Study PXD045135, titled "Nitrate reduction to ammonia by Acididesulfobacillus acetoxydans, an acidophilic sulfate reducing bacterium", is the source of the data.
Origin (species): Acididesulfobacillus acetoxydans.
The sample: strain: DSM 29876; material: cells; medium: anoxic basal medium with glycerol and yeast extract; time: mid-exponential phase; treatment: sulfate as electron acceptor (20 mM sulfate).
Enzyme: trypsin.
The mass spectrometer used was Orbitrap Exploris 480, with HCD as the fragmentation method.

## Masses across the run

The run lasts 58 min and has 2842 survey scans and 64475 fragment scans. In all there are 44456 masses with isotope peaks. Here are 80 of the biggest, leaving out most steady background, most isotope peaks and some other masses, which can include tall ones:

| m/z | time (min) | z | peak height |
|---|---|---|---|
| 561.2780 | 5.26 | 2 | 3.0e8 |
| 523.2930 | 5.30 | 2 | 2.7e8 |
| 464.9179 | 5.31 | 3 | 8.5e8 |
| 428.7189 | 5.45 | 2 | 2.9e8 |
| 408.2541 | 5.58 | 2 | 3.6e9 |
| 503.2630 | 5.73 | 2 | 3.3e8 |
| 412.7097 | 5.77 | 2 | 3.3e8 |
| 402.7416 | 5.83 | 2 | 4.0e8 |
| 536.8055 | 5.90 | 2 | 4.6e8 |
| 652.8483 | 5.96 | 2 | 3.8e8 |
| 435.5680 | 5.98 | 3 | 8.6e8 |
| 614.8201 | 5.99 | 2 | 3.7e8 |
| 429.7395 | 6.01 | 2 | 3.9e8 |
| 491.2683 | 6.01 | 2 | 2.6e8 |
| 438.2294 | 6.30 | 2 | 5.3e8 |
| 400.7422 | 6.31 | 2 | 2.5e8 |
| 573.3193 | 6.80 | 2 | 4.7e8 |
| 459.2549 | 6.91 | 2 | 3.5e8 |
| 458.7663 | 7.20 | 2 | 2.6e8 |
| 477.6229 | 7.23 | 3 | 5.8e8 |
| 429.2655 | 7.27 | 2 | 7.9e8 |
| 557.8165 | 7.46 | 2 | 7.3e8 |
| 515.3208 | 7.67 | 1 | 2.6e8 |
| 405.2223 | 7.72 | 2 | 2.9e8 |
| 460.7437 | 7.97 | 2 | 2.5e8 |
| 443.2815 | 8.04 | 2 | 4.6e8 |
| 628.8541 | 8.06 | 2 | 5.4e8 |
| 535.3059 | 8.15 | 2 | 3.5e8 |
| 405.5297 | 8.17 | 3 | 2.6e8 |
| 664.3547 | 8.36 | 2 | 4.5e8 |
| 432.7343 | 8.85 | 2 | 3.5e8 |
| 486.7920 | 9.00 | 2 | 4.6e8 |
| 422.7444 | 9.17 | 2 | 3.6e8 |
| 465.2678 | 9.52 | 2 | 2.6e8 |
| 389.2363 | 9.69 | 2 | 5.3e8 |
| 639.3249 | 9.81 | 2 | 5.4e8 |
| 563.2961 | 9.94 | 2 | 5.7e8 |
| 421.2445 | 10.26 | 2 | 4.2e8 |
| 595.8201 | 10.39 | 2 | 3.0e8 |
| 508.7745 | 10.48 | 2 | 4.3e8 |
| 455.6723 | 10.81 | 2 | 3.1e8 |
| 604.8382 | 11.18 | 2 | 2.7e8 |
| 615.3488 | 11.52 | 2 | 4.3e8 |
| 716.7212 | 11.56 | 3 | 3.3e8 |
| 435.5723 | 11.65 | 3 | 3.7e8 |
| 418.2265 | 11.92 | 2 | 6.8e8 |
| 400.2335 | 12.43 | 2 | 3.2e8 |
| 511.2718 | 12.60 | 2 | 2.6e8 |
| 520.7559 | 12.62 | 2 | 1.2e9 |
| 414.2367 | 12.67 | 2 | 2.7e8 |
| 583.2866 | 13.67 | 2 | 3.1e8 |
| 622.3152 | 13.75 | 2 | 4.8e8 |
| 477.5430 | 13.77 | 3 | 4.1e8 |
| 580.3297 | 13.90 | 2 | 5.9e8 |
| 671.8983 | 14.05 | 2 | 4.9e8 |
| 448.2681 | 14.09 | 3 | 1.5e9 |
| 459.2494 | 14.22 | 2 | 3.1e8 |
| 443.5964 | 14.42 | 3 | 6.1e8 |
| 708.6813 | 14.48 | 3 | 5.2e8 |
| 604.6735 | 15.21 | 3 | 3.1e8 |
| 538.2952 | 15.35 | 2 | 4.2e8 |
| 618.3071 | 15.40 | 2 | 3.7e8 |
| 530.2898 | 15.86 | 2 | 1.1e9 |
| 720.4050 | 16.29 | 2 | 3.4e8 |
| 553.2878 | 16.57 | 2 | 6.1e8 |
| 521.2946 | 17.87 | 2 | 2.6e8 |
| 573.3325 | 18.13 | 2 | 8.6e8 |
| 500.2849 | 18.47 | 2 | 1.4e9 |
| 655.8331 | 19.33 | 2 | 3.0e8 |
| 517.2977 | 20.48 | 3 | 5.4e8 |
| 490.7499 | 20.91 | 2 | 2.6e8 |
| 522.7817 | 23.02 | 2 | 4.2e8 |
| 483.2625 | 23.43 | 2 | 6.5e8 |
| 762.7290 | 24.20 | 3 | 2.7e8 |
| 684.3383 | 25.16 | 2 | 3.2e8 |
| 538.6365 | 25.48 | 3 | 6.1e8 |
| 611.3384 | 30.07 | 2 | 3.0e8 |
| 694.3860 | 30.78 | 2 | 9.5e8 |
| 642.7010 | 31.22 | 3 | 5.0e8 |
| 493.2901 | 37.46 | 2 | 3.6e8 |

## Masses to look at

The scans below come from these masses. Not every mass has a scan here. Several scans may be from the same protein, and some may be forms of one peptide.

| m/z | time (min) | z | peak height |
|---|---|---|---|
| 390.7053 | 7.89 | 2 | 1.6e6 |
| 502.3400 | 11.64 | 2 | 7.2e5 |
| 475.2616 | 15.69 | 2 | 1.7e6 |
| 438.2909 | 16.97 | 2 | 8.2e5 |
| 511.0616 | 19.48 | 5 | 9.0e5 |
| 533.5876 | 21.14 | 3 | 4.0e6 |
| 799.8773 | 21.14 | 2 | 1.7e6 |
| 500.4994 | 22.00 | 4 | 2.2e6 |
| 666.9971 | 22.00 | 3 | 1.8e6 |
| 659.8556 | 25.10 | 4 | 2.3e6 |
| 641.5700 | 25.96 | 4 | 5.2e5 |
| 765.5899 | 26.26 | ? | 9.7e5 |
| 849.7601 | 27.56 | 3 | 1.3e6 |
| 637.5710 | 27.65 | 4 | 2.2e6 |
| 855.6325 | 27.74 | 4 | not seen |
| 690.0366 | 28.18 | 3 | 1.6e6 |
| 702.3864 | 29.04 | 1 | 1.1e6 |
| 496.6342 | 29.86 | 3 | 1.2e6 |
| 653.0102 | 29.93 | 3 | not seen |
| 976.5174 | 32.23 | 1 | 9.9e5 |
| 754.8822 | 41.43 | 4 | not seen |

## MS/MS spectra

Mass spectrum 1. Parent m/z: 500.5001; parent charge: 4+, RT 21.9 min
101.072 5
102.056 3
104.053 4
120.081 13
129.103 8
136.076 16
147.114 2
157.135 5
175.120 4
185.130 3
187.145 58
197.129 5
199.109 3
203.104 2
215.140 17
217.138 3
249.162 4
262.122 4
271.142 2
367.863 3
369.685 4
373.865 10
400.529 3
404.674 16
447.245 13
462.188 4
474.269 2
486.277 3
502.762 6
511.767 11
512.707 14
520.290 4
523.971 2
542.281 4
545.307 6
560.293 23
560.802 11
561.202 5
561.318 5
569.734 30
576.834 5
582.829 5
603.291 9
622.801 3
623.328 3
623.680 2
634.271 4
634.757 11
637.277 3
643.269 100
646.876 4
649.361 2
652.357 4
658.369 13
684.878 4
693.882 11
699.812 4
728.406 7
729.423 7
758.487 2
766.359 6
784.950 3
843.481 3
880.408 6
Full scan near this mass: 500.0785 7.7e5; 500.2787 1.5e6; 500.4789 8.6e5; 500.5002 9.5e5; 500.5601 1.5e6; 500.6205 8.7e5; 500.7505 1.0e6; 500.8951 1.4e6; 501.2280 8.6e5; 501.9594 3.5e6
Suggested sequence: MLRSDYNPEMVANFRR (90%)
Protein: Oligoendopeptidase F (DEACI_1068, A0A8S0Y288)
Ions assigned:
101.072 5 ?
102.056 3 imm(E)
104.053 4 imm(M)
120.081 13 imm(F)
129.103 8 ?
136.076 16 imm(Y)
147.114 2 ?
157.135 5 ?
175.120 4 y1
185.130 3 ?
187.145 58 ?
197.129 5 ?
199.109 3 ?
203.104 2 ?
215.140 17 ?
217.138 3 a2
249.162 4 ?
262.122 4 ?
271.142 2 ?
367.863 3 ?
369.685 4 ?
373.865 10 y9+++
400.529 3 ?
404.674 16 ?
447.245 13 y7++
462.188 4 ?
474.269 2 ?
486.277 3 ?
502.762 6 y8-H2O++
511.767 11 y8++
512.707 14 ?
520.290 4 ?
523.971 2 ?
542.281 4 ?
545.307 6 ?
560.293 23 y9++
560.802 11 ?
561.202 5 ?
561.318 5 ?
569.734 30 ?
576.834 5 ?
582.829 5 ?
603.291 9 b5
622.801 3 ?
623.328 3 ?
623.680 2 ?
634.271 4 ?
634.757 11 ?
637.277 3 ?
643.269 100 ?
646.876 4 ?
649.361 2 ?
652.357 4 ?
658.369 13 ?
684.878 4 ?
693.882 11 ?
699.812 4 ?
728.406 7 ?
729.423 7 ?
758.487 2 ?
766.359 6 b6
784.950 3 ?
843.481 3 ?
880.408 6 b7

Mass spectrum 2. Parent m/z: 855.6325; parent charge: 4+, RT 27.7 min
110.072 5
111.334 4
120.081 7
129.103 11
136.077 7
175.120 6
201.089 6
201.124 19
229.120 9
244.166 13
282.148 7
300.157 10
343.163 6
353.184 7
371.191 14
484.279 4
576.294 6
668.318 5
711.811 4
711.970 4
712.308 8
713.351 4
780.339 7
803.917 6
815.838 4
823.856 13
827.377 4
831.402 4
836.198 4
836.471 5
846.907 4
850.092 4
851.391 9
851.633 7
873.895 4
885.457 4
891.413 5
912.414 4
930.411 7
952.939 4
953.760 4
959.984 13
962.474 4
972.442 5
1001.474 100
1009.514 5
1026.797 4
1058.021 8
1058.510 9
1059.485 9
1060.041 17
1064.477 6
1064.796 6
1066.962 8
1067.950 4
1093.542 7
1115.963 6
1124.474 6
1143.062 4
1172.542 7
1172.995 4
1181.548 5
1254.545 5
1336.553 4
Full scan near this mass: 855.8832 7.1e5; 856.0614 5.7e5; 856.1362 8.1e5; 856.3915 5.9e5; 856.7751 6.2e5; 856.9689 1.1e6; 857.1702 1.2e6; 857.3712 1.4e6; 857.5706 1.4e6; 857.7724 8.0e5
Suggested sequence: DLNYDKYFLDGSENVSHSEEYNSHNTWR (90%)
Protein: UDP-glucose 4-epimerase (DEACI_2085, A0A8S0VYL3)
Ions assigned:
110.072 5 imm(H)
111.334 4 ?
120.081 7 imm(F)
129.103 11 ?
136.077 7 imm(Y)
175.120 6 y1
201.089 6 ?
201.124 19 a2
229.120 9 b2
244.166 13 ?
282.148 7 ?
300.157 10 ?
343.163 6 b3
353.184 7 ?
371.191 14 ?
484.279 4 ?
576.294 6 y4
668.318 5 ?
711.811 4 y11++
711.970 4 ?
712.308 8 ?
713.351 4 y5
780.339 7 y12++
803.917 6 ?
815.838 4 ?
823.856 13 y13++
827.377 4 ?
831.402 4 ?
836.198 4 ?
836.471 5 ?
846.907 4 ?
850.092 4 ?
851.391 9 ?
851.633 7 ?
873.895 4 ?
885.457 4 ?
891.413 5 ?
912.414 4 b7
930.411 7 y15++
952.939 4 ?
953.760 4 ?
959.984 13 ?
962.474 4 ?
972.442 5 ?
1001.474 100 ?
1009.514 5 ?
1026.797 4 ?
1058.021 8 ?
1058.510 9 ?
1059.485 9 b8
1060.041 17 ?
1064.477 6 y26+++
1064.796 6 ?
1066.962 8 y18++
1067.950 4 ?
1093.542 7 ?
1115.963 6 y19-NH3++
1124.474 6 y19++
1143.062 4 ?
1172.542 7 ?
1172.995 4 ?
1181.548 5 ?
1254.545 5 y21++
1336.553 4 ?

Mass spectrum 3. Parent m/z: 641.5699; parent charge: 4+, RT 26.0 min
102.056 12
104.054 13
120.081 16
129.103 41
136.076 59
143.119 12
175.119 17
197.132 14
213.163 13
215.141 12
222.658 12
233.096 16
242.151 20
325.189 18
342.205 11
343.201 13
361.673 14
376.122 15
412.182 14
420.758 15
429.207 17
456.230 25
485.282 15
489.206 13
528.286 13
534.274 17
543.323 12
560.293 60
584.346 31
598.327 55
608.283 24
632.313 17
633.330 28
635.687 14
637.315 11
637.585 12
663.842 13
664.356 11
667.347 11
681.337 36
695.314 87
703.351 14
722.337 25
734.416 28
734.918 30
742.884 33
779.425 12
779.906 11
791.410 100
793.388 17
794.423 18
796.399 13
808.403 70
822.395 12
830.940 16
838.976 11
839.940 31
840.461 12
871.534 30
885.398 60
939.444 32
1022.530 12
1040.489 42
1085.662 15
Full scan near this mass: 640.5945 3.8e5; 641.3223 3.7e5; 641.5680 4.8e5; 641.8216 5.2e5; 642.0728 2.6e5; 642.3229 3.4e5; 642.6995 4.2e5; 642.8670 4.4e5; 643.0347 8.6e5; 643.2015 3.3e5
Suggested sequence: M[+15.9949]GFDRVYPPGTMPEEPIADLRR (90%)
Protein: Glutamate mutase sigma subunit (glmS, A0A8S0Y1I9)
Ions assigned:
102.056 12 imm(E)
104.054 13 imm(M)
120.081 16 imm(F)
129.103 41 ?
136.076 59 imm(Y)
143.119 12 ?
175.119 17 y1
197.132 14 ?
213.163 13 ?
215.141 12 ?
222.658 12 y3++
233.096 16 ?
242.151 20 ?
325.189 18 ?
342.205 11 ?
343.201 13 ?
361.673 14 b6++
376.122 15 ?
412.182 14 ?
420.758 15 y7++
429.207 17 ?
456.230 25 ?
485.282 15 y8++
489.206 13 ?
528.286 13 ?
534.274 17 internal DRVY
543.323 12 ?
560.293 60 y15+++
584.346 31 ?
598.327 55 y10++
608.283 24 ?
632.313 17 ?
633.330 28 ?
635.687 14 ?
637.315 11 parent-NH3++++
637.585 12 ?
663.842 13 y11++
664.356 11 ?
667.347 11 ?
681.337 36 ?
695.314 87 ?
703.351 14 ?
722.337 25 b6
734.416 28 ?
734.918 30 ?
742.884 33 y13++
779.425 12 ?
779.906 11 ?
791.410 100 y14++
793.388 17 ?
794.423 18 ?
796.399 13 ?
808.403 70 ?
822.395 12 ?
830.940 16 y15-H2O++
838.976 11 ?
839.940 31 y15++
840.461 12 ?
871.534 30 ?
885.398 60 b7
939.444 32 ?
1022.530 12 ?
1040.489 42 ?
1085.662 15 ?
Another precursor seems to contribute: AGITMISGDFNR, 2+, precursor 641.32. Ions: b3 242.15, b4 343.20, y5 608.28, y6 695.31, y7 808.40, y8 939.44, y9 1040.49

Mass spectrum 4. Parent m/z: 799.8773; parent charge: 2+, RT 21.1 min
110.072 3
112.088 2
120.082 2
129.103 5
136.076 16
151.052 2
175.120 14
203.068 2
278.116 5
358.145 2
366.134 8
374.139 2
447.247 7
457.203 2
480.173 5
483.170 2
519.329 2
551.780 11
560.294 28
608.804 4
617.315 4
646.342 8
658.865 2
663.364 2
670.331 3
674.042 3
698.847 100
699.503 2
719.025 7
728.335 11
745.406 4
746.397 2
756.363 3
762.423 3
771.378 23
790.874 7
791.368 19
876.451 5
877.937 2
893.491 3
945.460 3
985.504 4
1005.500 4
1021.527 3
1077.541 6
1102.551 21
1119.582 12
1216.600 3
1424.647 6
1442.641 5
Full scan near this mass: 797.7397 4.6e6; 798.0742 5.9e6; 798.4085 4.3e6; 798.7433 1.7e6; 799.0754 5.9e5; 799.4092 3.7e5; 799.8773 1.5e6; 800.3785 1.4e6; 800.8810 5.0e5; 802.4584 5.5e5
Compared with scan 1, the neutral mass is about 400.23 Da lighter. Shared peaks include scan 1's y1, y7++ and y9++. Moved by the same mass: scan 1's b6 to 366.13 (b3 here), b7 to 480.17 (b4 here).
Suggested sequence: SDYNPEMVANFRR (99%)
Protein: Oligoendopeptidase F (DEACI_1068, A0A8S0Y288)
Ions assigned:
110.072 3 ?
112.088 2 imm(R-NH3)
120.082 2 imm(F)
129.103 5 ?
136.076 16 imm(Y)
151.052 2 ?
175.120 14 y1
203.068 2 b2
278.116 5 internal YN
358.145 2 internal PEM
366.134 8 b3
374.139 2 ?
447.247 7 y7++
457.203 2 ?
480.173 5 b4
483.170 2 ?
519.329 2 ?
551.780 11 y9-NH3++
560.294 28 y9++
608.804 4 y10-NH3++
617.315 4 y10++
646.342 8 y5-NH3
658.865 2 ?
663.364 2 y5
670.331 3 ?
674.042 3 ?
698.847 100 y11++
699.503 2 ?
719.025 7 ?
728.335 11 ?
745.406 4 y6-NH3
746.397 2 ?
756.363 3 y12++
762.423 3 ?
771.378 23 ?
790.874 7 parent-H2O++
791.368 19 parent-NH3++
876.451 5 y7-NH3
877.937 2 ?
893.491 3 y7
945.460 3 ?
985.504 4 ?
1005.500 4 y8-NH3
1021.527 3 ?
1077.541 6 ?
1102.551 21 y9-NH3
1119.582 12 y9
1216.600 3 y10-NH3
1424.647 6 b12
1442.641 5 ?

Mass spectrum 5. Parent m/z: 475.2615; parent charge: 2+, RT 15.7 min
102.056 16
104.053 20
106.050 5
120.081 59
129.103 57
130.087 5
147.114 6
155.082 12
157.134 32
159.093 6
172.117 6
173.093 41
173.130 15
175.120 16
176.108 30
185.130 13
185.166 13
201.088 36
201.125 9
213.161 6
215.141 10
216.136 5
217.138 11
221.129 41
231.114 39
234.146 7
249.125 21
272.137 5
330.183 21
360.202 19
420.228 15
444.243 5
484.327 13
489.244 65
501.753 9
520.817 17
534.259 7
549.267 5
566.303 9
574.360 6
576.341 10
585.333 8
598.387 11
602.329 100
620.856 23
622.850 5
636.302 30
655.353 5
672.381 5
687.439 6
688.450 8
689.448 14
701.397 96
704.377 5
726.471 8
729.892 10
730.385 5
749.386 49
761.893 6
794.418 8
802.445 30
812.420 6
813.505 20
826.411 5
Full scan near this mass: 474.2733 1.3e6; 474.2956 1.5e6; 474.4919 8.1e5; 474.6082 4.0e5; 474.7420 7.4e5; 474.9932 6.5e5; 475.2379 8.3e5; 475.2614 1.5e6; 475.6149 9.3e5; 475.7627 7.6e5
Suggested sequence: FTVIEANR (99%)
Protein: Cytosolic protein (DEACI_0978, A0A8S0W9E1)
Ions assigned:
102.056 16 imm(E)
104.053 20 ?
106.050 5 ?
120.081 59 imm(F)
129.103 57 ?
130.087 5 ?
147.114 6 ?
155.082 12 ?
157.134 32 ?
159.093 6 ?
172.117 6 ?
173.093 41 internal EA-CO
173.130 15 internal TV-CO
175.120 16 y1
176.108 30 ?
185.130 13 ?
185.166 13 internal VI-CO
201.088 36 internal EA
201.125 9 internal TV
213.161 6 internal VI
215.141 10 ?
216.136 5 ?
217.138 11 ?
221.129 41 a2
231.114 39 b2-H2O
234.146 7 ?
249.125 21 b2
272.137 5 y2-NH3
330.183 21 b3-H2O
360.202 19 y3
420.228 15 ?
444.243 5 ?
484.327 13 ?
489.244 65 y4
501.753 9 ?
520.817 17 ?
534.259 7 ?
549.267 5 ?
566.303 9 ?
574.360 6 ?
576.341 10 ?
585.333 8 ?
598.387 11 ?
602.329 100 y5
620.856 23 ?
622.850 5 ?
636.302 30 ?
655.353 5 ?
672.381 5 ?
687.439 6 ?
688.450 8 ?
689.448 14 ?
701.397 96 y6
704.377 5 ?
726.471 8 ?
729.892 10 ?
730.385 5 ?
749.386 49 ?
761.893 6 ?
794.418 8 ?
802.445 30 y7
812.420 6 ?
813.505 20 ?
826.411 5 ?

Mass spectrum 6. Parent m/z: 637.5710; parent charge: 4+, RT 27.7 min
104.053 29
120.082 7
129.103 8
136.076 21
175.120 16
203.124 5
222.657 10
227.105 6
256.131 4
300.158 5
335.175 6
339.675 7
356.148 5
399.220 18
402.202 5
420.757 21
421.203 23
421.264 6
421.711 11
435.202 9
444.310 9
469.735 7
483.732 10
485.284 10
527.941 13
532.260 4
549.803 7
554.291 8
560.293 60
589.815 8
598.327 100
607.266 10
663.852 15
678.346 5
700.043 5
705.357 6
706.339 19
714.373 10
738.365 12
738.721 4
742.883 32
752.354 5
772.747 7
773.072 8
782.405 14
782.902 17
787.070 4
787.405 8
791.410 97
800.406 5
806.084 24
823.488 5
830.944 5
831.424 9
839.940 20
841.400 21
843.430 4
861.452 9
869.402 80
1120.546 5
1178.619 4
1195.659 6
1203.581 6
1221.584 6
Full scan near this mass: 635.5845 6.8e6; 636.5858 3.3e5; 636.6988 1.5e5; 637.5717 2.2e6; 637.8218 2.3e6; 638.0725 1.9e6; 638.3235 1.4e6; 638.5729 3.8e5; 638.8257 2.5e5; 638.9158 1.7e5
Relative to scan 3, the neutral mass is about 16.00 Da lighter. Recurring here: that scan's y7++, y8++, y10++, y11++, y13++, y14++, y15++ and y15+++. Shifted by that mass: scan 3's b6 to 706.34, b7 to 869.40.
Suggested sequence: MGFDRVYPPGTMPEEPIADLRR (99%)
Protein: Glutamate mutase sigma subunit (glmS, A0A8S0Y1I9)
Ions assigned:
104.053 29 imm(M)
120.082 7 imm(F)
129.103 8 ?
136.076 21 imm(Y)
175.120 16 y1
203.124 5 ?
222.657 10 y3++
227.105 6 internal PE
256.131 4 internal PGT
300.158 5 internal IAD
335.175 6 ?
339.675 7 ?
356.148 5 internal PEE
399.220 18 y10+++
402.202 5 ?
420.757 21 y7++
421.203 23 ?
421.264 6 ?
421.711 11 ?
435.202 9 b7++
444.310 9 y3
469.735 7 ?
483.732 10 b8++
485.284 10 y8++
527.941 13 y14+++
532.260 4 b9++
549.803 7 y9++
554.291 8 ?
560.293 60 y15+++
589.815 8 y10-NH3++
598.327 100 y10++
607.266 10 b5
663.852 15 y11++
678.346 5 a6
700.043 5 ?
705.357 6 y12-H2O++
706.339 19 b6
714.373 10 y12++
738.365 12 ?
738.721 4 ?
742.883 32 y13++
752.354 5 ?
772.747 7 ?
773.072 8 ?
782.405 14 y14-H2O++
782.902 17 y14-NH3++
787.070 4 y20+++
787.405 8 y20+++ isotope
791.410 97 y14++
800.406 5 ?
806.084 24 y21+++
823.488 5 y7-NH3
830.944 5 y15-H2O++
831.424 9 y15-NH3++
839.940 20 y15++
841.400 21 ?
843.430 4 ?
861.452 9 ?
869.402 80 b7
1120.546 5 b10
1178.619 4 y10-NH3
1195.659 6 y10
1203.581 6 b11-H2O
1221.584 6 b11

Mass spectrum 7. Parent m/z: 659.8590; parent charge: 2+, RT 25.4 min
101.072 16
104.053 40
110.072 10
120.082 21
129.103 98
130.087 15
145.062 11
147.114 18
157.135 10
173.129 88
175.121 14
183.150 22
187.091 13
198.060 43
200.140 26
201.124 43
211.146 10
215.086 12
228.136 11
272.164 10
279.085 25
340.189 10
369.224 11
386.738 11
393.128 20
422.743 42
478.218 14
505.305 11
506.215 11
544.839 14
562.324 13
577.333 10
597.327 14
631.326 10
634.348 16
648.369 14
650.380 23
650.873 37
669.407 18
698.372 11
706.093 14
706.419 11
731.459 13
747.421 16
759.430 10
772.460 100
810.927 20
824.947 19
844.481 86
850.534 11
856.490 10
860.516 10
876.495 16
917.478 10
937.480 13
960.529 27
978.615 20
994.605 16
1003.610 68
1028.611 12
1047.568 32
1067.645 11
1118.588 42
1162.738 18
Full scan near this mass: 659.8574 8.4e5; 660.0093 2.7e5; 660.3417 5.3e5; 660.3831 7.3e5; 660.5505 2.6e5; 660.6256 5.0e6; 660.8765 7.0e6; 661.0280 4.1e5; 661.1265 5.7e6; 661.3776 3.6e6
Suggested sequence: SIASGMPLSAVTGK (90%)
Protein: 4-aminobutyrate aminotransferase (DEACI_1736, A0A8S0W9G4)
Ions assigned:
101.072 16 ?
104.053 40 imm(M)
110.072 10 ?
120.082 21 ?
129.103 98 y1-H2O
130.087 15 y1-NH3
145.062 11 ?
147.114 18 y1
157.135 10 ?
173.129 88 a2
175.121 14 ?
183.150 22 ?
187.091 13 ?
198.060 43 ?
200.140 26 ?
201.124 43 b2
211.146 10 ?
215.086 12 ?
228.136 11 ?
272.164 10 b3
279.085 25 ?
340.189 10 ?
369.224 11 ?
386.738 11 y8++
393.128 20 ?
422.743 42 ?
478.218 14 ?
505.305 11 ?
506.215 11 ?
544.839 14 ?
562.324 13 y6
577.333 10 ?
597.327 14 ?
631.326 10 ?
634.348 16 ?
648.369 14 ?
650.380 23 ?
650.873 37 ?
669.407 18 ?
698.372 11 ?
706.093 14 ?
706.419 11 ?
731.459 13 ?
747.421 16 ?
759.430 10 ?
772.460 100 y8
810.927 20 ?
824.947 19 ?
844.481 86 ?
850.534 11 ?
856.490 10 ?
860.516 10 ?
876.495 16 ?
917.478 10 ?
937.480 13 ?
960.529 27 y10
978.615 20 ?
994.605 16 ?
1003.610 68 ?
1028.611 12 ?
1047.568 32 y11
1067.645 11 ?
1118.588 42 y12
1162.738 18 ?

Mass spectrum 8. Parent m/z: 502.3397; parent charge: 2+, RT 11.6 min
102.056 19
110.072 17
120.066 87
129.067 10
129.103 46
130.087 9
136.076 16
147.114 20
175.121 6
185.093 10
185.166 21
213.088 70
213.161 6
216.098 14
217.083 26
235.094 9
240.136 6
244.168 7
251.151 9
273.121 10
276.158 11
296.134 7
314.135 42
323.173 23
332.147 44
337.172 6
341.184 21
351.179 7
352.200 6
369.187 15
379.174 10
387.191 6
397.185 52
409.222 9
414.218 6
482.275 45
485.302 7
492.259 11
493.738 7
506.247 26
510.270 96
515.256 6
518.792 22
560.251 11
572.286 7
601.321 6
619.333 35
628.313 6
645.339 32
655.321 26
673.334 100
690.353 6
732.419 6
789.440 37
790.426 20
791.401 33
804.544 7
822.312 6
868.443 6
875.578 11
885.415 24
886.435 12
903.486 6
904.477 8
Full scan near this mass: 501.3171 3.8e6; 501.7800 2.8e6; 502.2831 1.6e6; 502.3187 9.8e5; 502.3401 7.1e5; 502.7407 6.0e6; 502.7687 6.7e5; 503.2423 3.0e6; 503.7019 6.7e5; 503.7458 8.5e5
Suggested sequence: KAGIFVLKK (90%)
Protein: Uncharacterized protein (DEACI_2097, A0A8S0X586)
Ions assigned:
102.056 19 ?
110.072 17 ?
120.066 87 ?
129.067 10 ?
129.103 46 y1-H2O
130.087 9 y1-NH3
136.076 16 ?
147.114 20 y1
175.121 6 ?
185.093 10 ?
185.166 21 ?
213.088 70 ?
213.161 6 ?
216.098 14 ?
217.083 26 ?
235.094 9 ?
240.136 6 b3-NH3
244.168 7 ?
251.151 9 ?
273.121 10 ?
276.158 11 ?
296.134 7 ?
314.135 42 ?
323.173 23 ?
332.147 44 ?
337.172 6 ?
341.184 21 ?
351.179 7 ?
352.200 6 ?
369.187 15 ?
379.174 10 ?
387.191 6 ?
397.185 52 ?
409.222 9 ?
414.218 6 ?
482.275 45 ?
485.302 7 ?
492.259 11 ?
493.738 7 ?
506.247 26 ?
510.270 96 ?
515.256 6 ?
518.792 22 ?
560.251 11 ?
572.286 7 ?
601.321 6 ?
619.333 35 ?
628.313 6 ?
645.339 32 ?
655.321 26 ?
673.334 100 ?
690.353 6 ?
732.419 6 ?
789.440 37 ?
790.426 20 ?
791.401 33 ?
804.544 7 y7
822.312 6 ?
868.443 6 ?
875.578 11 y8
885.415 24 ?
886.435 12 ?
903.486 6 ?
904.477 8 ?
Another precursor seems to contribute: TGTHIYPDT, 2+, precursor 502.74. Ions: y1 120.07, y2 235.09, y3 332.15, b4 397.19, b5 510.27, b6 673.33, b8 885.42

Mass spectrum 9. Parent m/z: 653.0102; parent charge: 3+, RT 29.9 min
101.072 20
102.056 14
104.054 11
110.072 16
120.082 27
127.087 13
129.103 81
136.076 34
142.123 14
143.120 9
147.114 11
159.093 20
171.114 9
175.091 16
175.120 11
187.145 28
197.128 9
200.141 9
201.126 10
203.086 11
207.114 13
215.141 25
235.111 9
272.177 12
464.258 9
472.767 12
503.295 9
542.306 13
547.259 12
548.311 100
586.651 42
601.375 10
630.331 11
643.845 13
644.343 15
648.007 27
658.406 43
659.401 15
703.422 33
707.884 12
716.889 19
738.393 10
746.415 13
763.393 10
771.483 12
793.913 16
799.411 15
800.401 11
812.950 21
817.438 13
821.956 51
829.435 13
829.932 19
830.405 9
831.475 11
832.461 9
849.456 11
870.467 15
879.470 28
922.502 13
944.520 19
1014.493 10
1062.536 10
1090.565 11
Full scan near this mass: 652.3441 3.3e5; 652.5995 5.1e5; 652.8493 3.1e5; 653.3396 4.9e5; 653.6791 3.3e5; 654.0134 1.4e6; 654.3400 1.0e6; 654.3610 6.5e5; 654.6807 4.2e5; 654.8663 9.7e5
Suggested sequence: WLAHDGLWFQSIEKAR (90%)
Protein: Cytosolic protein (DEACI_0978, A0A8S0W9E1)
Ions assigned:
101.072 20 imm(Q)
102.056 14 imm(E)
104.054 11 ?
110.072 16 imm(H)
120.082 27 imm(F)
127.087 13 ?
129.103 81 ?
136.076 34 ?
142.123 14 ?
143.120 9 ?
147.114 11 ?
159.093 20 imm(W)
171.114 9 ?
175.091 16 ?
175.120 11 y1
187.145 28 ?
197.128 9 ?
200.141 9 ?
201.126 10 ?
203.086 11 ?
207.114 13 ?
215.141 25 ?
235.111 9 ?
272.177 12 a2
464.258 9 ?
472.767 12 ?
503.295 9 y4
542.306 13 ?
547.259 12 ?
548.311 100 ?
586.651 42 ?
601.375 10 ?
630.331 11 ?
643.845 13 ?
644.343 15 ?
648.007 27 ?
658.406 43 ?
659.401 15 ?
703.422 33 y6
707.884 12 ?
716.889 19 ?
738.393 10 ?
746.415 13 ?
763.393 10 ?
771.483 12 ?
793.913 16 y13++
799.411 15 ?
800.401 11 ?
812.950 21 ?
817.438 13 ?
821.956 51 ?
829.435 13 y14++
829.932 19 y14++ isotope
830.405 9 ?
831.475 11 y7
832.461 9 ?
849.456 11 ?
870.467 15 ?
879.470 28 ?
922.502 13 ?
944.520 19 ?
1014.493 10 ?
1062.536 10 ?
1090.565 11 ?

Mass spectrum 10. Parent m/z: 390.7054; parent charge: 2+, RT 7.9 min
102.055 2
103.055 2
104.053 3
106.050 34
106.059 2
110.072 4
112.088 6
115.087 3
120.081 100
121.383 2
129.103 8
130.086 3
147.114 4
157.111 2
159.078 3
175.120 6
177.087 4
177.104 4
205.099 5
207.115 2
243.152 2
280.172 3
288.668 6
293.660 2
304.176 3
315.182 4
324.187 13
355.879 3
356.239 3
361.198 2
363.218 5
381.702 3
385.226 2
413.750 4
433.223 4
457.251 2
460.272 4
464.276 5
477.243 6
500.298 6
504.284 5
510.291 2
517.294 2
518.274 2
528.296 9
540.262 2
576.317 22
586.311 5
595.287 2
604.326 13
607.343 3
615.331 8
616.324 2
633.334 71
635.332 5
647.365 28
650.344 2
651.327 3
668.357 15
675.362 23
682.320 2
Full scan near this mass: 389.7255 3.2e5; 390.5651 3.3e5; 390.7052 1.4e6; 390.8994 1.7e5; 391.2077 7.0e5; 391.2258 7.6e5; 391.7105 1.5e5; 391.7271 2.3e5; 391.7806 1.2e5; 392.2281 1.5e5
Suggested sequence: FGVRGSAS (99%)
Protein: Molybdopterin-guanine dinucleotide biosynthesis protein MobB (DEACI_0232, A0A8S0X706)
Ions assigned:
102.055 2 ?
103.055 2 ?
104.053 3 ?
106.050 34 y1
106.059 2 ?
110.072 4 ?
112.088 6 imm(R-NH3)
115.087 3 ?
120.081 100 imm(F)
121.383 2 ?
129.103 8 ?
130.086 3 ?
147.114 4 ?
157.111 2 ?
159.078 3 y2-H2O
175.120 6 ?
177.087 4 y2
177.104 4 a2
205.099 5 b2
207.115 2 ?
243.152 2 ?
280.172 3 ?
288.668 6 ?
293.660 2 b6-H2O++
304.176 3 ?
315.182 4 ?
324.187 13 ?
355.879 3 ?
356.239 3 ?
361.198 2 ?
363.218 5 ?
381.702 3 parent-H2O++
385.226 2 ?
413.750 4 ?
433.223 4 ?
457.251 2 ?
460.272 4 b4
464.276 5 ?
477.243 6 y5
500.298 6 ?
504.284 5 ?
510.291 2 ?
517.294 2 b5
518.274 2 ?
528.296 9 ?
540.262 2 ?
576.317 22 y6
586.311 5 b6-H2O
595.287 2 ?
604.326 13 b6
607.343 3 ?
615.331 8 y7-H2O
616.324 2 ?
633.334 71 y7
635.332 5 ?
647.365 28 a7
650.344 2 ?
651.327 3 ?
668.357 15 ?
675.362 23 b7
682.320 2 ?

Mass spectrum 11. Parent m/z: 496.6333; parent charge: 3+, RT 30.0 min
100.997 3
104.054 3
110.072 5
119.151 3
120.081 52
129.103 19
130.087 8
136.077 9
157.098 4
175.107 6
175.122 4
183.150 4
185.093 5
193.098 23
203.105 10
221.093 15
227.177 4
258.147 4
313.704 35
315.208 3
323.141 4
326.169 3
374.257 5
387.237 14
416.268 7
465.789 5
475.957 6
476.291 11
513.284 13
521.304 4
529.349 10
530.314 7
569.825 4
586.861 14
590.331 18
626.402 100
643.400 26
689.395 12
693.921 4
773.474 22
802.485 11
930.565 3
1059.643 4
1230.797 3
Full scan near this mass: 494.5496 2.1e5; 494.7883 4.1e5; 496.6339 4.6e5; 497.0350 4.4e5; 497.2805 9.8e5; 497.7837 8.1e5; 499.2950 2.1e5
Suggested sequence: TTLLEKLVSEAKR (99%)
Protein: Molybdopterin-guanine dinucleotide biosynthesis protein MobB (DEACI_0232, A0A8S0X706)
Ions assigned:
100.997 3 ?
104.054 3 ?
110.072 5 ?
119.151 3 ?
120.081 52 ?
129.103 19 ?
130.087 8 ?
136.077 9 ?
157.098 4 ?
175.107 6 a2
175.122 4 y1
183.150 4 ?
185.093 5 b2-H2O
193.098 23 ?
203.105 10 b2
221.093 15 ?
227.177 4 ?
258.147 4 ?
313.704 35 ?
315.208 3 ?
323.141 4 ?
326.169 3 ?
374.257 5 y3
387.237 14 ?
416.268 7 ?
465.789 5 y8++
475.957 6 ?
476.291 11 ?
513.284 13 ?
521.304 4 y9-H2O++
529.349 10 ?
530.314 7 y9++
569.825 4 ?
586.861 14 y10++
590.331 18 y5
626.402 100 ?
643.400 26 y11++
689.395 12 y6
693.921 4 y12++
773.474 22 ?
802.485 11 y7
930.565 3 y8
1059.643 4 y9
1230.797 3 ?
Another precursor seems to contribute: GYFPLQLR, 2+, precursor 497.28. Ions: b2 221.09, y3 416.27, y4 529.35, y5 626.40, y6 773.47

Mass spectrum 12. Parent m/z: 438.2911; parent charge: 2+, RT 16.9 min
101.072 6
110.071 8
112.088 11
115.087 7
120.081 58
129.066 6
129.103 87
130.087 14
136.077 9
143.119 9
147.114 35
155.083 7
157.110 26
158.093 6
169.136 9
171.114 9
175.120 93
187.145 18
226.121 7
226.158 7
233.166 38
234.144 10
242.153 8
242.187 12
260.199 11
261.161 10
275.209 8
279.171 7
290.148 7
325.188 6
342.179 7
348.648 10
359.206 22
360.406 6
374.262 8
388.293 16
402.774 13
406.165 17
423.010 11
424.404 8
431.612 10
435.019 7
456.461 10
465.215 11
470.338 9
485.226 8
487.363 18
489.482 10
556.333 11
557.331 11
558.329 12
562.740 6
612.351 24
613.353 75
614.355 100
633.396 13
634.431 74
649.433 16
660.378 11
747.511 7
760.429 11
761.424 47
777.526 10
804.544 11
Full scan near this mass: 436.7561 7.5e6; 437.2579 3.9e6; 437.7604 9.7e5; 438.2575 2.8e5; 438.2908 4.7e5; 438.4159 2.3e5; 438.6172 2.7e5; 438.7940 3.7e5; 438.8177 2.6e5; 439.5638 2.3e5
Suggested sequence: AGIFVLKK (99%)
Protein: Uncharacterized protein (DEACI_2097, A0A8S0X586)
Ions assigned:
101.072 6 a2
110.071 8 ?
112.088 11 ?
115.087 7 ?
120.081 58 imm(F)
129.066 6 b2
129.103 87 y1-H2O
130.087 14 y1-NH3
136.077 9 ?
143.119 9 ?
147.114 35 y1
155.083 7 ?
157.110 26 ?
158.093 6 ?
169.136 9 ?
171.114 9 ?
175.120 93 ?
187.145 18 ?
226.121 7 ?
226.158 7 ?
233.166 38 ?
234.144 10 ?
242.153 8 b3
242.187 12 ?
260.199 11 ?
261.161 10 ?
275.209 8 y2
279.171 7 ?
290.148 7 ?
325.188 6 ?
342.179 7 ?
348.648 10 ?
359.206 22 ?
360.406 6 ?
374.262 8 y6++
388.293 16 y3
402.774 13 y7++
406.165 17 ?
423.010 11 ?
424.404 8 ?
431.612 10 ?
435.019 7 ?
456.461 10 ?
465.215 11 ?
470.338 9 y4-NH3
485.226 8 ?
487.363 18 y4
489.482 10 ?
556.333 11 ?
557.331 11 ?
558.329 12 ?
562.740 6 ?
612.351 24 ?
613.353 75 ?
614.355 100 ?
633.396 13 ?
634.431 74 y5
649.433 16 ?
660.378 11 ?
747.511 7 y6
760.429 11 ?
761.424 47 ?
777.526 10 ?
804.544 11 y7

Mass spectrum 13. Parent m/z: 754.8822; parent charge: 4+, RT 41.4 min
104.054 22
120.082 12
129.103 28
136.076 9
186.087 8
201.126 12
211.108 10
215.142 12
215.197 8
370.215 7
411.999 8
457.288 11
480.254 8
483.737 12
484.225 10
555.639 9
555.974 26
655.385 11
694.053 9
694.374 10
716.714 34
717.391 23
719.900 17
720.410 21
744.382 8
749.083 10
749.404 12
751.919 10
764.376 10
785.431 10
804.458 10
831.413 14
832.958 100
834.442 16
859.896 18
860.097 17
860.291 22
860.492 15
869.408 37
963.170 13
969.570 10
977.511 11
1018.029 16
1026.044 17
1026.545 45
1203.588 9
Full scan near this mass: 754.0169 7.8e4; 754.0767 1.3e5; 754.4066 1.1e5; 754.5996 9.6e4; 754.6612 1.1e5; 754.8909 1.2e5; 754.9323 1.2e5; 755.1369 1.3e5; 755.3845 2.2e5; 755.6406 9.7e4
Compared with scan 6, the neutral mass is about 469.24 Da heavier. Recurring here: scan 6's b7 and b8++. Moved by the same mass, divided by the ion's charge: scan 6's y3++ to 457.29 (y8++ here), y7++ to 655.39 (y12++ here), y8++ to 719.90 (y13++ here), y10++ to 832.96 (y15++ here), y10+++ to 555.64 (y15+++ here).
Suggested sequence: MGFDRVYPPGTMPEEPIADLRRDLGLA (90%)
Protein: Glutamate mutase sigma subunit (glmS, A0A8S0Y1I9)
Ions assigned:
104.054 22 imm(M)
120.082 12 imm(F)
129.103 28 ?
136.076 9 imm(Y)
186.087 8 ?
201.126 12 ?
211.108 10 ?
215.142 12 ?
215.197 8 ?
370.215 7 ?
411.999 8 ?
457.288 11 y8++
480.254 8 ?
483.737 12 b8++
484.225 10 internal PPGTM
555.639 9 y15+++
555.974 26 ?
655.385 11 y12++
694.053 9 ?
694.374 10 ?
716.714 34 y20+++
717.391 23 ?
719.900 17 y13++
720.410 21 ?
744.382 8 ?
749.083 10 ?
749.404 12 ?
751.919 10 ?
764.376 10 ?
785.431 10 ?
804.458 10 ?
831.413 14 ?
832.958 100 y15++
834.442 16 ?
859.896 18 ?
860.097 17 ?
860.291 22 ?
860.492 15 ?
869.408 37 b7
963.170 13 ?
969.570 10 ?
977.511 11 y18++
1018.029 16 ?
1026.044 17 y19++
1026.545 45 ?
1203.588 9 b11-H2O

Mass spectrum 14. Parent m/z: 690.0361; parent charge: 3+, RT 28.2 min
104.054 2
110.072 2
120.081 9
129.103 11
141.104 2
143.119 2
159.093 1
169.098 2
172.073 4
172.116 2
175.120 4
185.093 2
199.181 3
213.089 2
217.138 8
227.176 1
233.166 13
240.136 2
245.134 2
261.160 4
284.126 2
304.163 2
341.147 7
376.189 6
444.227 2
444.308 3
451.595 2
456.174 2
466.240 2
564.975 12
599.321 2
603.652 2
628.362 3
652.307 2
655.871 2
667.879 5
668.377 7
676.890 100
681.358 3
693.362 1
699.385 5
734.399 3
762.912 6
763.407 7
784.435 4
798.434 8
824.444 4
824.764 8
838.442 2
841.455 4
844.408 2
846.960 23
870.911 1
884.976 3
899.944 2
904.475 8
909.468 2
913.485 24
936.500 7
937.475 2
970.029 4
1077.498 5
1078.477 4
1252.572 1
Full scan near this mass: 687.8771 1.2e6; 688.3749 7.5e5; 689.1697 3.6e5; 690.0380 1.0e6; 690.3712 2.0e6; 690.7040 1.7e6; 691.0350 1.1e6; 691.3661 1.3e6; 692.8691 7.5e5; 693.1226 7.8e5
Suggested sequence: LFDPAGDPPTLLQSGDRIR (99%)
Protein: Allophanate hydrolase (DEACI_0171, A0A8S0Y1K2)
Ions assigned:
104.054 2 ?
110.072 2 ?
120.081 9 imm(F)
129.103 11 ?
141.104 2 internal PA-CO
143.119 2 ?
159.093 1 ?
169.098 2 internal PA
172.073 4 ?
172.116 2 ?
175.120 4 y1
185.093 2 internal DP-CO
199.181 3 internal LL-CO
213.089 2 internal DP
217.138 8 ?
227.176 1 internal LL
233.166 13 a2
240.136 2 ?
245.134 2 ?
261.160 4 b2
284.126 2 internal DPA
304.163 2 ?
341.147 7 internal DPAG
376.189 6 b3
444.227 2 ?
444.308 3 y3
451.595 2 ?
456.174 2 ?
466.240 2 ?
564.975 12 y16+++
599.321 2 ?
603.652 2 ?
628.362 3 y11++
652.307 2 ?
655.871 2 ?
667.879 5 y12-H2O++
668.377 7 y12-NH3++
676.890 100 y12++
681.358 3 ?
693.362 1 ?
699.385 5 ?
734.399 3 y13++
762.912 6 y14++
763.407 7 y14++ isotope
784.435 4 ?
798.434 8 y15++
824.444 4 ?
824.764 8 ?
838.442 2 y16-NH3++
841.455 4 ?
844.408 2 ?
846.960 23 y16++
870.911 1 ?
884.976 3 ?
899.944 2 ?
904.475 8 y17++
909.468 2 ?
913.485 24 ?
936.500 7 ?
937.475 2 ?
970.029 4 ?
1077.498 5 ?
1078.477 4 ?
1252.572 1 ?

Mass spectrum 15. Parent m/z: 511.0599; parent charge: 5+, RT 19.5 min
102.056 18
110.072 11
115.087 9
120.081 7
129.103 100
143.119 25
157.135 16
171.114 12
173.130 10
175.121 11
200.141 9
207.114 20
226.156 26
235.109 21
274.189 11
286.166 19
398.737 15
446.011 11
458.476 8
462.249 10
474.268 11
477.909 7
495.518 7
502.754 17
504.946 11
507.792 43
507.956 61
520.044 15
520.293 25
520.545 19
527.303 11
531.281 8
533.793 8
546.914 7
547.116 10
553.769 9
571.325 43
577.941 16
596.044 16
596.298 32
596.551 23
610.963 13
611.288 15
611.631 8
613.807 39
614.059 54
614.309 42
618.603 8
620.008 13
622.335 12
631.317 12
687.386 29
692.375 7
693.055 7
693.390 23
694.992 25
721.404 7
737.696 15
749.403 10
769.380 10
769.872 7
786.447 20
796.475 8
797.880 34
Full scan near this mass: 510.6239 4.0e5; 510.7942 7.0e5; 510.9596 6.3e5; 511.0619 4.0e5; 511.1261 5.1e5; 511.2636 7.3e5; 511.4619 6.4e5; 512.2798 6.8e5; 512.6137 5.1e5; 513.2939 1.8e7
Suggested sequence: VAAVKHDVHGFEMDRPGKDTWR (90%)
Protein: Molybdopterin-guanine dinucleotide biosynthesis protein MobB (DEACI_0232, A0A8S0X706)
Ions assigned:
102.056 18 imm(E)
110.072 11 imm(H)
115.087 9 ?
120.081 7 imm(F)
129.103 100 ?
143.119 25 a2
157.135 16 ?
171.114 12 b2
173.130 10 ?
175.121 11 y1
200.141 9 ?
207.114 20 ?
226.156 26 b5-H2O++
235.109 21 ?
274.189 11 ?
286.166 19 ?
398.737 15 ?
446.011 11 ?
458.476 8 ?
462.249 10 y3
474.268 11 ?
477.909 7 ?
495.518 7 ?
502.754 17 ?
504.946 11 ?
507.792 43 ?
507.956 61 ?
520.044 15 ?
520.293 25 ?
520.545 19 ?
527.303 11 ?
531.281 8 ?
533.793 8 ?
546.914 7 ?
547.116 10 ?
553.769 9 ?
571.325 43 ?
577.941 16 y14+++
596.044 16 ?
596.298 32 ?
596.551 23 ?
610.963 13 y15+++
611.288 15 ?
611.631 8 ?
613.807 39 ?
614.059 54 ?
614.309 42 ?
618.603 8 ?
620.008 13 ?
622.335 12 ?
631.317 12 y10++
687.386 29 ?
692.375 7 ?
693.055 7 ?
693.390 23 ?
694.992 25 y17+++
721.404 7 b7
737.696 15 y18+++
749.403 10 ?
769.380 10 y12++
769.872 7 ?
786.447 20 ?
796.475 8 ?
797.880 34 y13++

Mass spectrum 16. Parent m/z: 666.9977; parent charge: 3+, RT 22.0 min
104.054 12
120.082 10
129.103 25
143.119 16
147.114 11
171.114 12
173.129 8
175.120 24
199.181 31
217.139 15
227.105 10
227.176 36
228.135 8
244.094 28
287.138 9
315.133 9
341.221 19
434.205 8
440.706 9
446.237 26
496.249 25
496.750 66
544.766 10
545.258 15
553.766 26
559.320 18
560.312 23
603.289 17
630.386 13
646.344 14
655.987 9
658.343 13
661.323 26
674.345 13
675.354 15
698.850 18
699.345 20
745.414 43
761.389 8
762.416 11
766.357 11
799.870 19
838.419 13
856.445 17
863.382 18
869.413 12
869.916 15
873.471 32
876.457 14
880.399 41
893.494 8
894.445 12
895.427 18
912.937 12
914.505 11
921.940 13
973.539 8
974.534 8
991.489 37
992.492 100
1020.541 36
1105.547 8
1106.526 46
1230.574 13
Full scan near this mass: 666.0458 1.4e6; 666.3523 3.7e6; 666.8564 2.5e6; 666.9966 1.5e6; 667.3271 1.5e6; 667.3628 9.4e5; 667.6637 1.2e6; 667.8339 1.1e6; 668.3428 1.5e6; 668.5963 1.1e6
Same neutral mass as scan 1, in a different charge state and at about the same time. The peaks in common include that scan's b5, b6, b7 and y1.
Suggested sequence: MLRSDYNPEMVANFRR (90%)
Protein: Oligoendopeptidase F (DEACI_1068, A0A8S0Y288)
Ions assigned:
104.054 12 imm(M)
120.082 10 imm(F)
129.103 25 ?
143.119 16 ?
147.114 11 ?
171.114 12 ?
173.129 8 ?
175.120 24 y1
199.181 31 ?
217.139 15 a2
227.105 10 ?
227.176 36 ?
228.135 8 ?
244.094 28 ?
287.138 9 ?
315.133 9 ?
341.221 19 ?
434.205 8 ?
440.706 9 b7++
446.237 26 ?
496.249 25 ?
496.750 66 ?
544.766 10 ?
545.258 15 ?
553.766 26 ?
559.320 18 ?
560.312 23 ?
603.289 17 b5
630.386 13 ?
646.344 14 y5-NH3
655.987 9 ?
658.343 13 ?
661.323 26 parent-NH3+++
674.345 13 ?
675.354 15 ?
698.850 18 y11++
699.345 20 ?
745.414 43 y6-NH3
761.389 8 ?
762.416 11 ?
766.357 11 b6
799.870 19 y13++
838.419 13 ?
856.445 17 ?
863.382 18 b7-NH3
869.413 12 y14-NH3++
869.916 15 y14-NH3++ isotope
873.471 32 ?
876.457 14 y7-NH3
880.399 41 b7
893.494 8 y7
894.445 12 ?
895.427 18 ?
912.937 12 b15++
914.505 11 ?
921.940 13 ?
973.539 8 ?
974.534 8 ?
991.489 37 ?
992.492 100 ?
1020.541 36 ?
1105.547 8 ?
1106.526 46 ?
1230.574 13 ?
Another precursor seems to contribute: ILNPGYDLPSSR, 2+, precursor 666.35. Ions: b2 227.18, b3 341.22, y4 446.24, y5 559.32, y6 674.35, y9 991.49

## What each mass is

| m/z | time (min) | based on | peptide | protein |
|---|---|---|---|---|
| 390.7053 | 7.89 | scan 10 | FGVRGSAS | Molybdopterin-guanine dinucleotide biosynthesis protein MobB (A0A8S0X706) |
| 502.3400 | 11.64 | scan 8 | KAGIFVLKK | Uncharacterized protein (A0A8S0X586) |
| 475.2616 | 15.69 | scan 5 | FTVIEANR | Cytosolic protein (A0A8S0W9E1) |
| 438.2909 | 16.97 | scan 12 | AGIFVLKK | Uncharacterized protein (A0A8S0X586) |
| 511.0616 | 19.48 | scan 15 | VAAVKHDVHGFEMDRPGKDTWR | Molybdopterin-guanine dinucleotide biosynthesis protein MobB (A0A8S0X706) |
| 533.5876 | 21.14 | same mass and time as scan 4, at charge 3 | SDYNPEMVANFRR | Oligoendopeptidase F (A0A8S0Y288) |
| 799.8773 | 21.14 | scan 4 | SDYNPEMVANFRR | Oligoendopeptidase F (A0A8S0Y288) |
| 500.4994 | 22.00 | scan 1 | MLRSDYNPEMVANFRR | Oligoendopeptidase F (A0A8S0Y288) |
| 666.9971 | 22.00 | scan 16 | MLRSDYNPEMVANFRR | Oligoendopeptidase F (A0A8S0Y288) |
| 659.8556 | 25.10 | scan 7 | SIASGMPLSAVTGK | 4-aminobutyrate aminotransferase (A0A8S0W9G4) |
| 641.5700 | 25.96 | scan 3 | M[+15.9949]GFDRVYPPGTMPEEPIADLRR | glmS |
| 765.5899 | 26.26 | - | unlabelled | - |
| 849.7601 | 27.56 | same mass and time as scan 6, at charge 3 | MGFDRVYPPGTMPEEPIADLRR | glmS |
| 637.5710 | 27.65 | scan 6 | MGFDRVYPPGTMPEEPIADLRR | glmS |
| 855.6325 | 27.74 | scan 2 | DLNYDKYFLDGSENVSHSEEYNSHNTWR | UDP-glucose 4-epimerase (A0A8S0VYL3) |
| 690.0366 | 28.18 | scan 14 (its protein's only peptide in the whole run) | LFDPAGDPPTLLQSGDRIR | Allophanate hydrolase (A0A8S0Y1K2) (rests on one peptide) |
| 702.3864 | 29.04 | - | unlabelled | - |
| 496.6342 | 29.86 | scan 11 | TTLLEKLVSEAKR | Molybdopterin-guanine dinucleotide biosynthesis protein MobB (A0A8S0X706) |
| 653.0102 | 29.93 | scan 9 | WLAHDGLWFQSIEKAR | Cytosolic protein (A0A8S0W9E1) |
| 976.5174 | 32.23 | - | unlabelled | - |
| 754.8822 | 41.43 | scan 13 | MGFDRVYPPGTMPEEPIADLRRDLGLA | glmS |

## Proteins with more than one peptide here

- Scans 1, 4 and 16: 2 peptides of Oligoendopeptidase F (DEACI_1068, A0A8S0Y288). These scans cover residues 223-238 of its 564 residues.
- Scans 3, 6 and 13: 2 peptides of Glutamate mutase sigma subunit (glmS, A0A8S0Y1I9). These scans cover residues 114-140 of its 140 residues.
- Scans 5 and 9: 2 peptides of Cytosolic protein (DEACI_0978, A0A8S0W9E1). These scans cover residues 24-39 and 55-62 of its 171 residues.
- Scans 8 and 12: 2 peptides of Uncharacterized protein (DEACI_2097, A0A8S0X586). These scans cover residues 217-225 of its 228 residues.
- Scans 10, 11 and 15: 3 peptides of Molybdopterin-guanine dinucleotide biosynthesis protein MobB (DEACI_0232, A0A8S0X706). These scans cover residues 28-40, 45-66 and 171-178 of its 178 residues.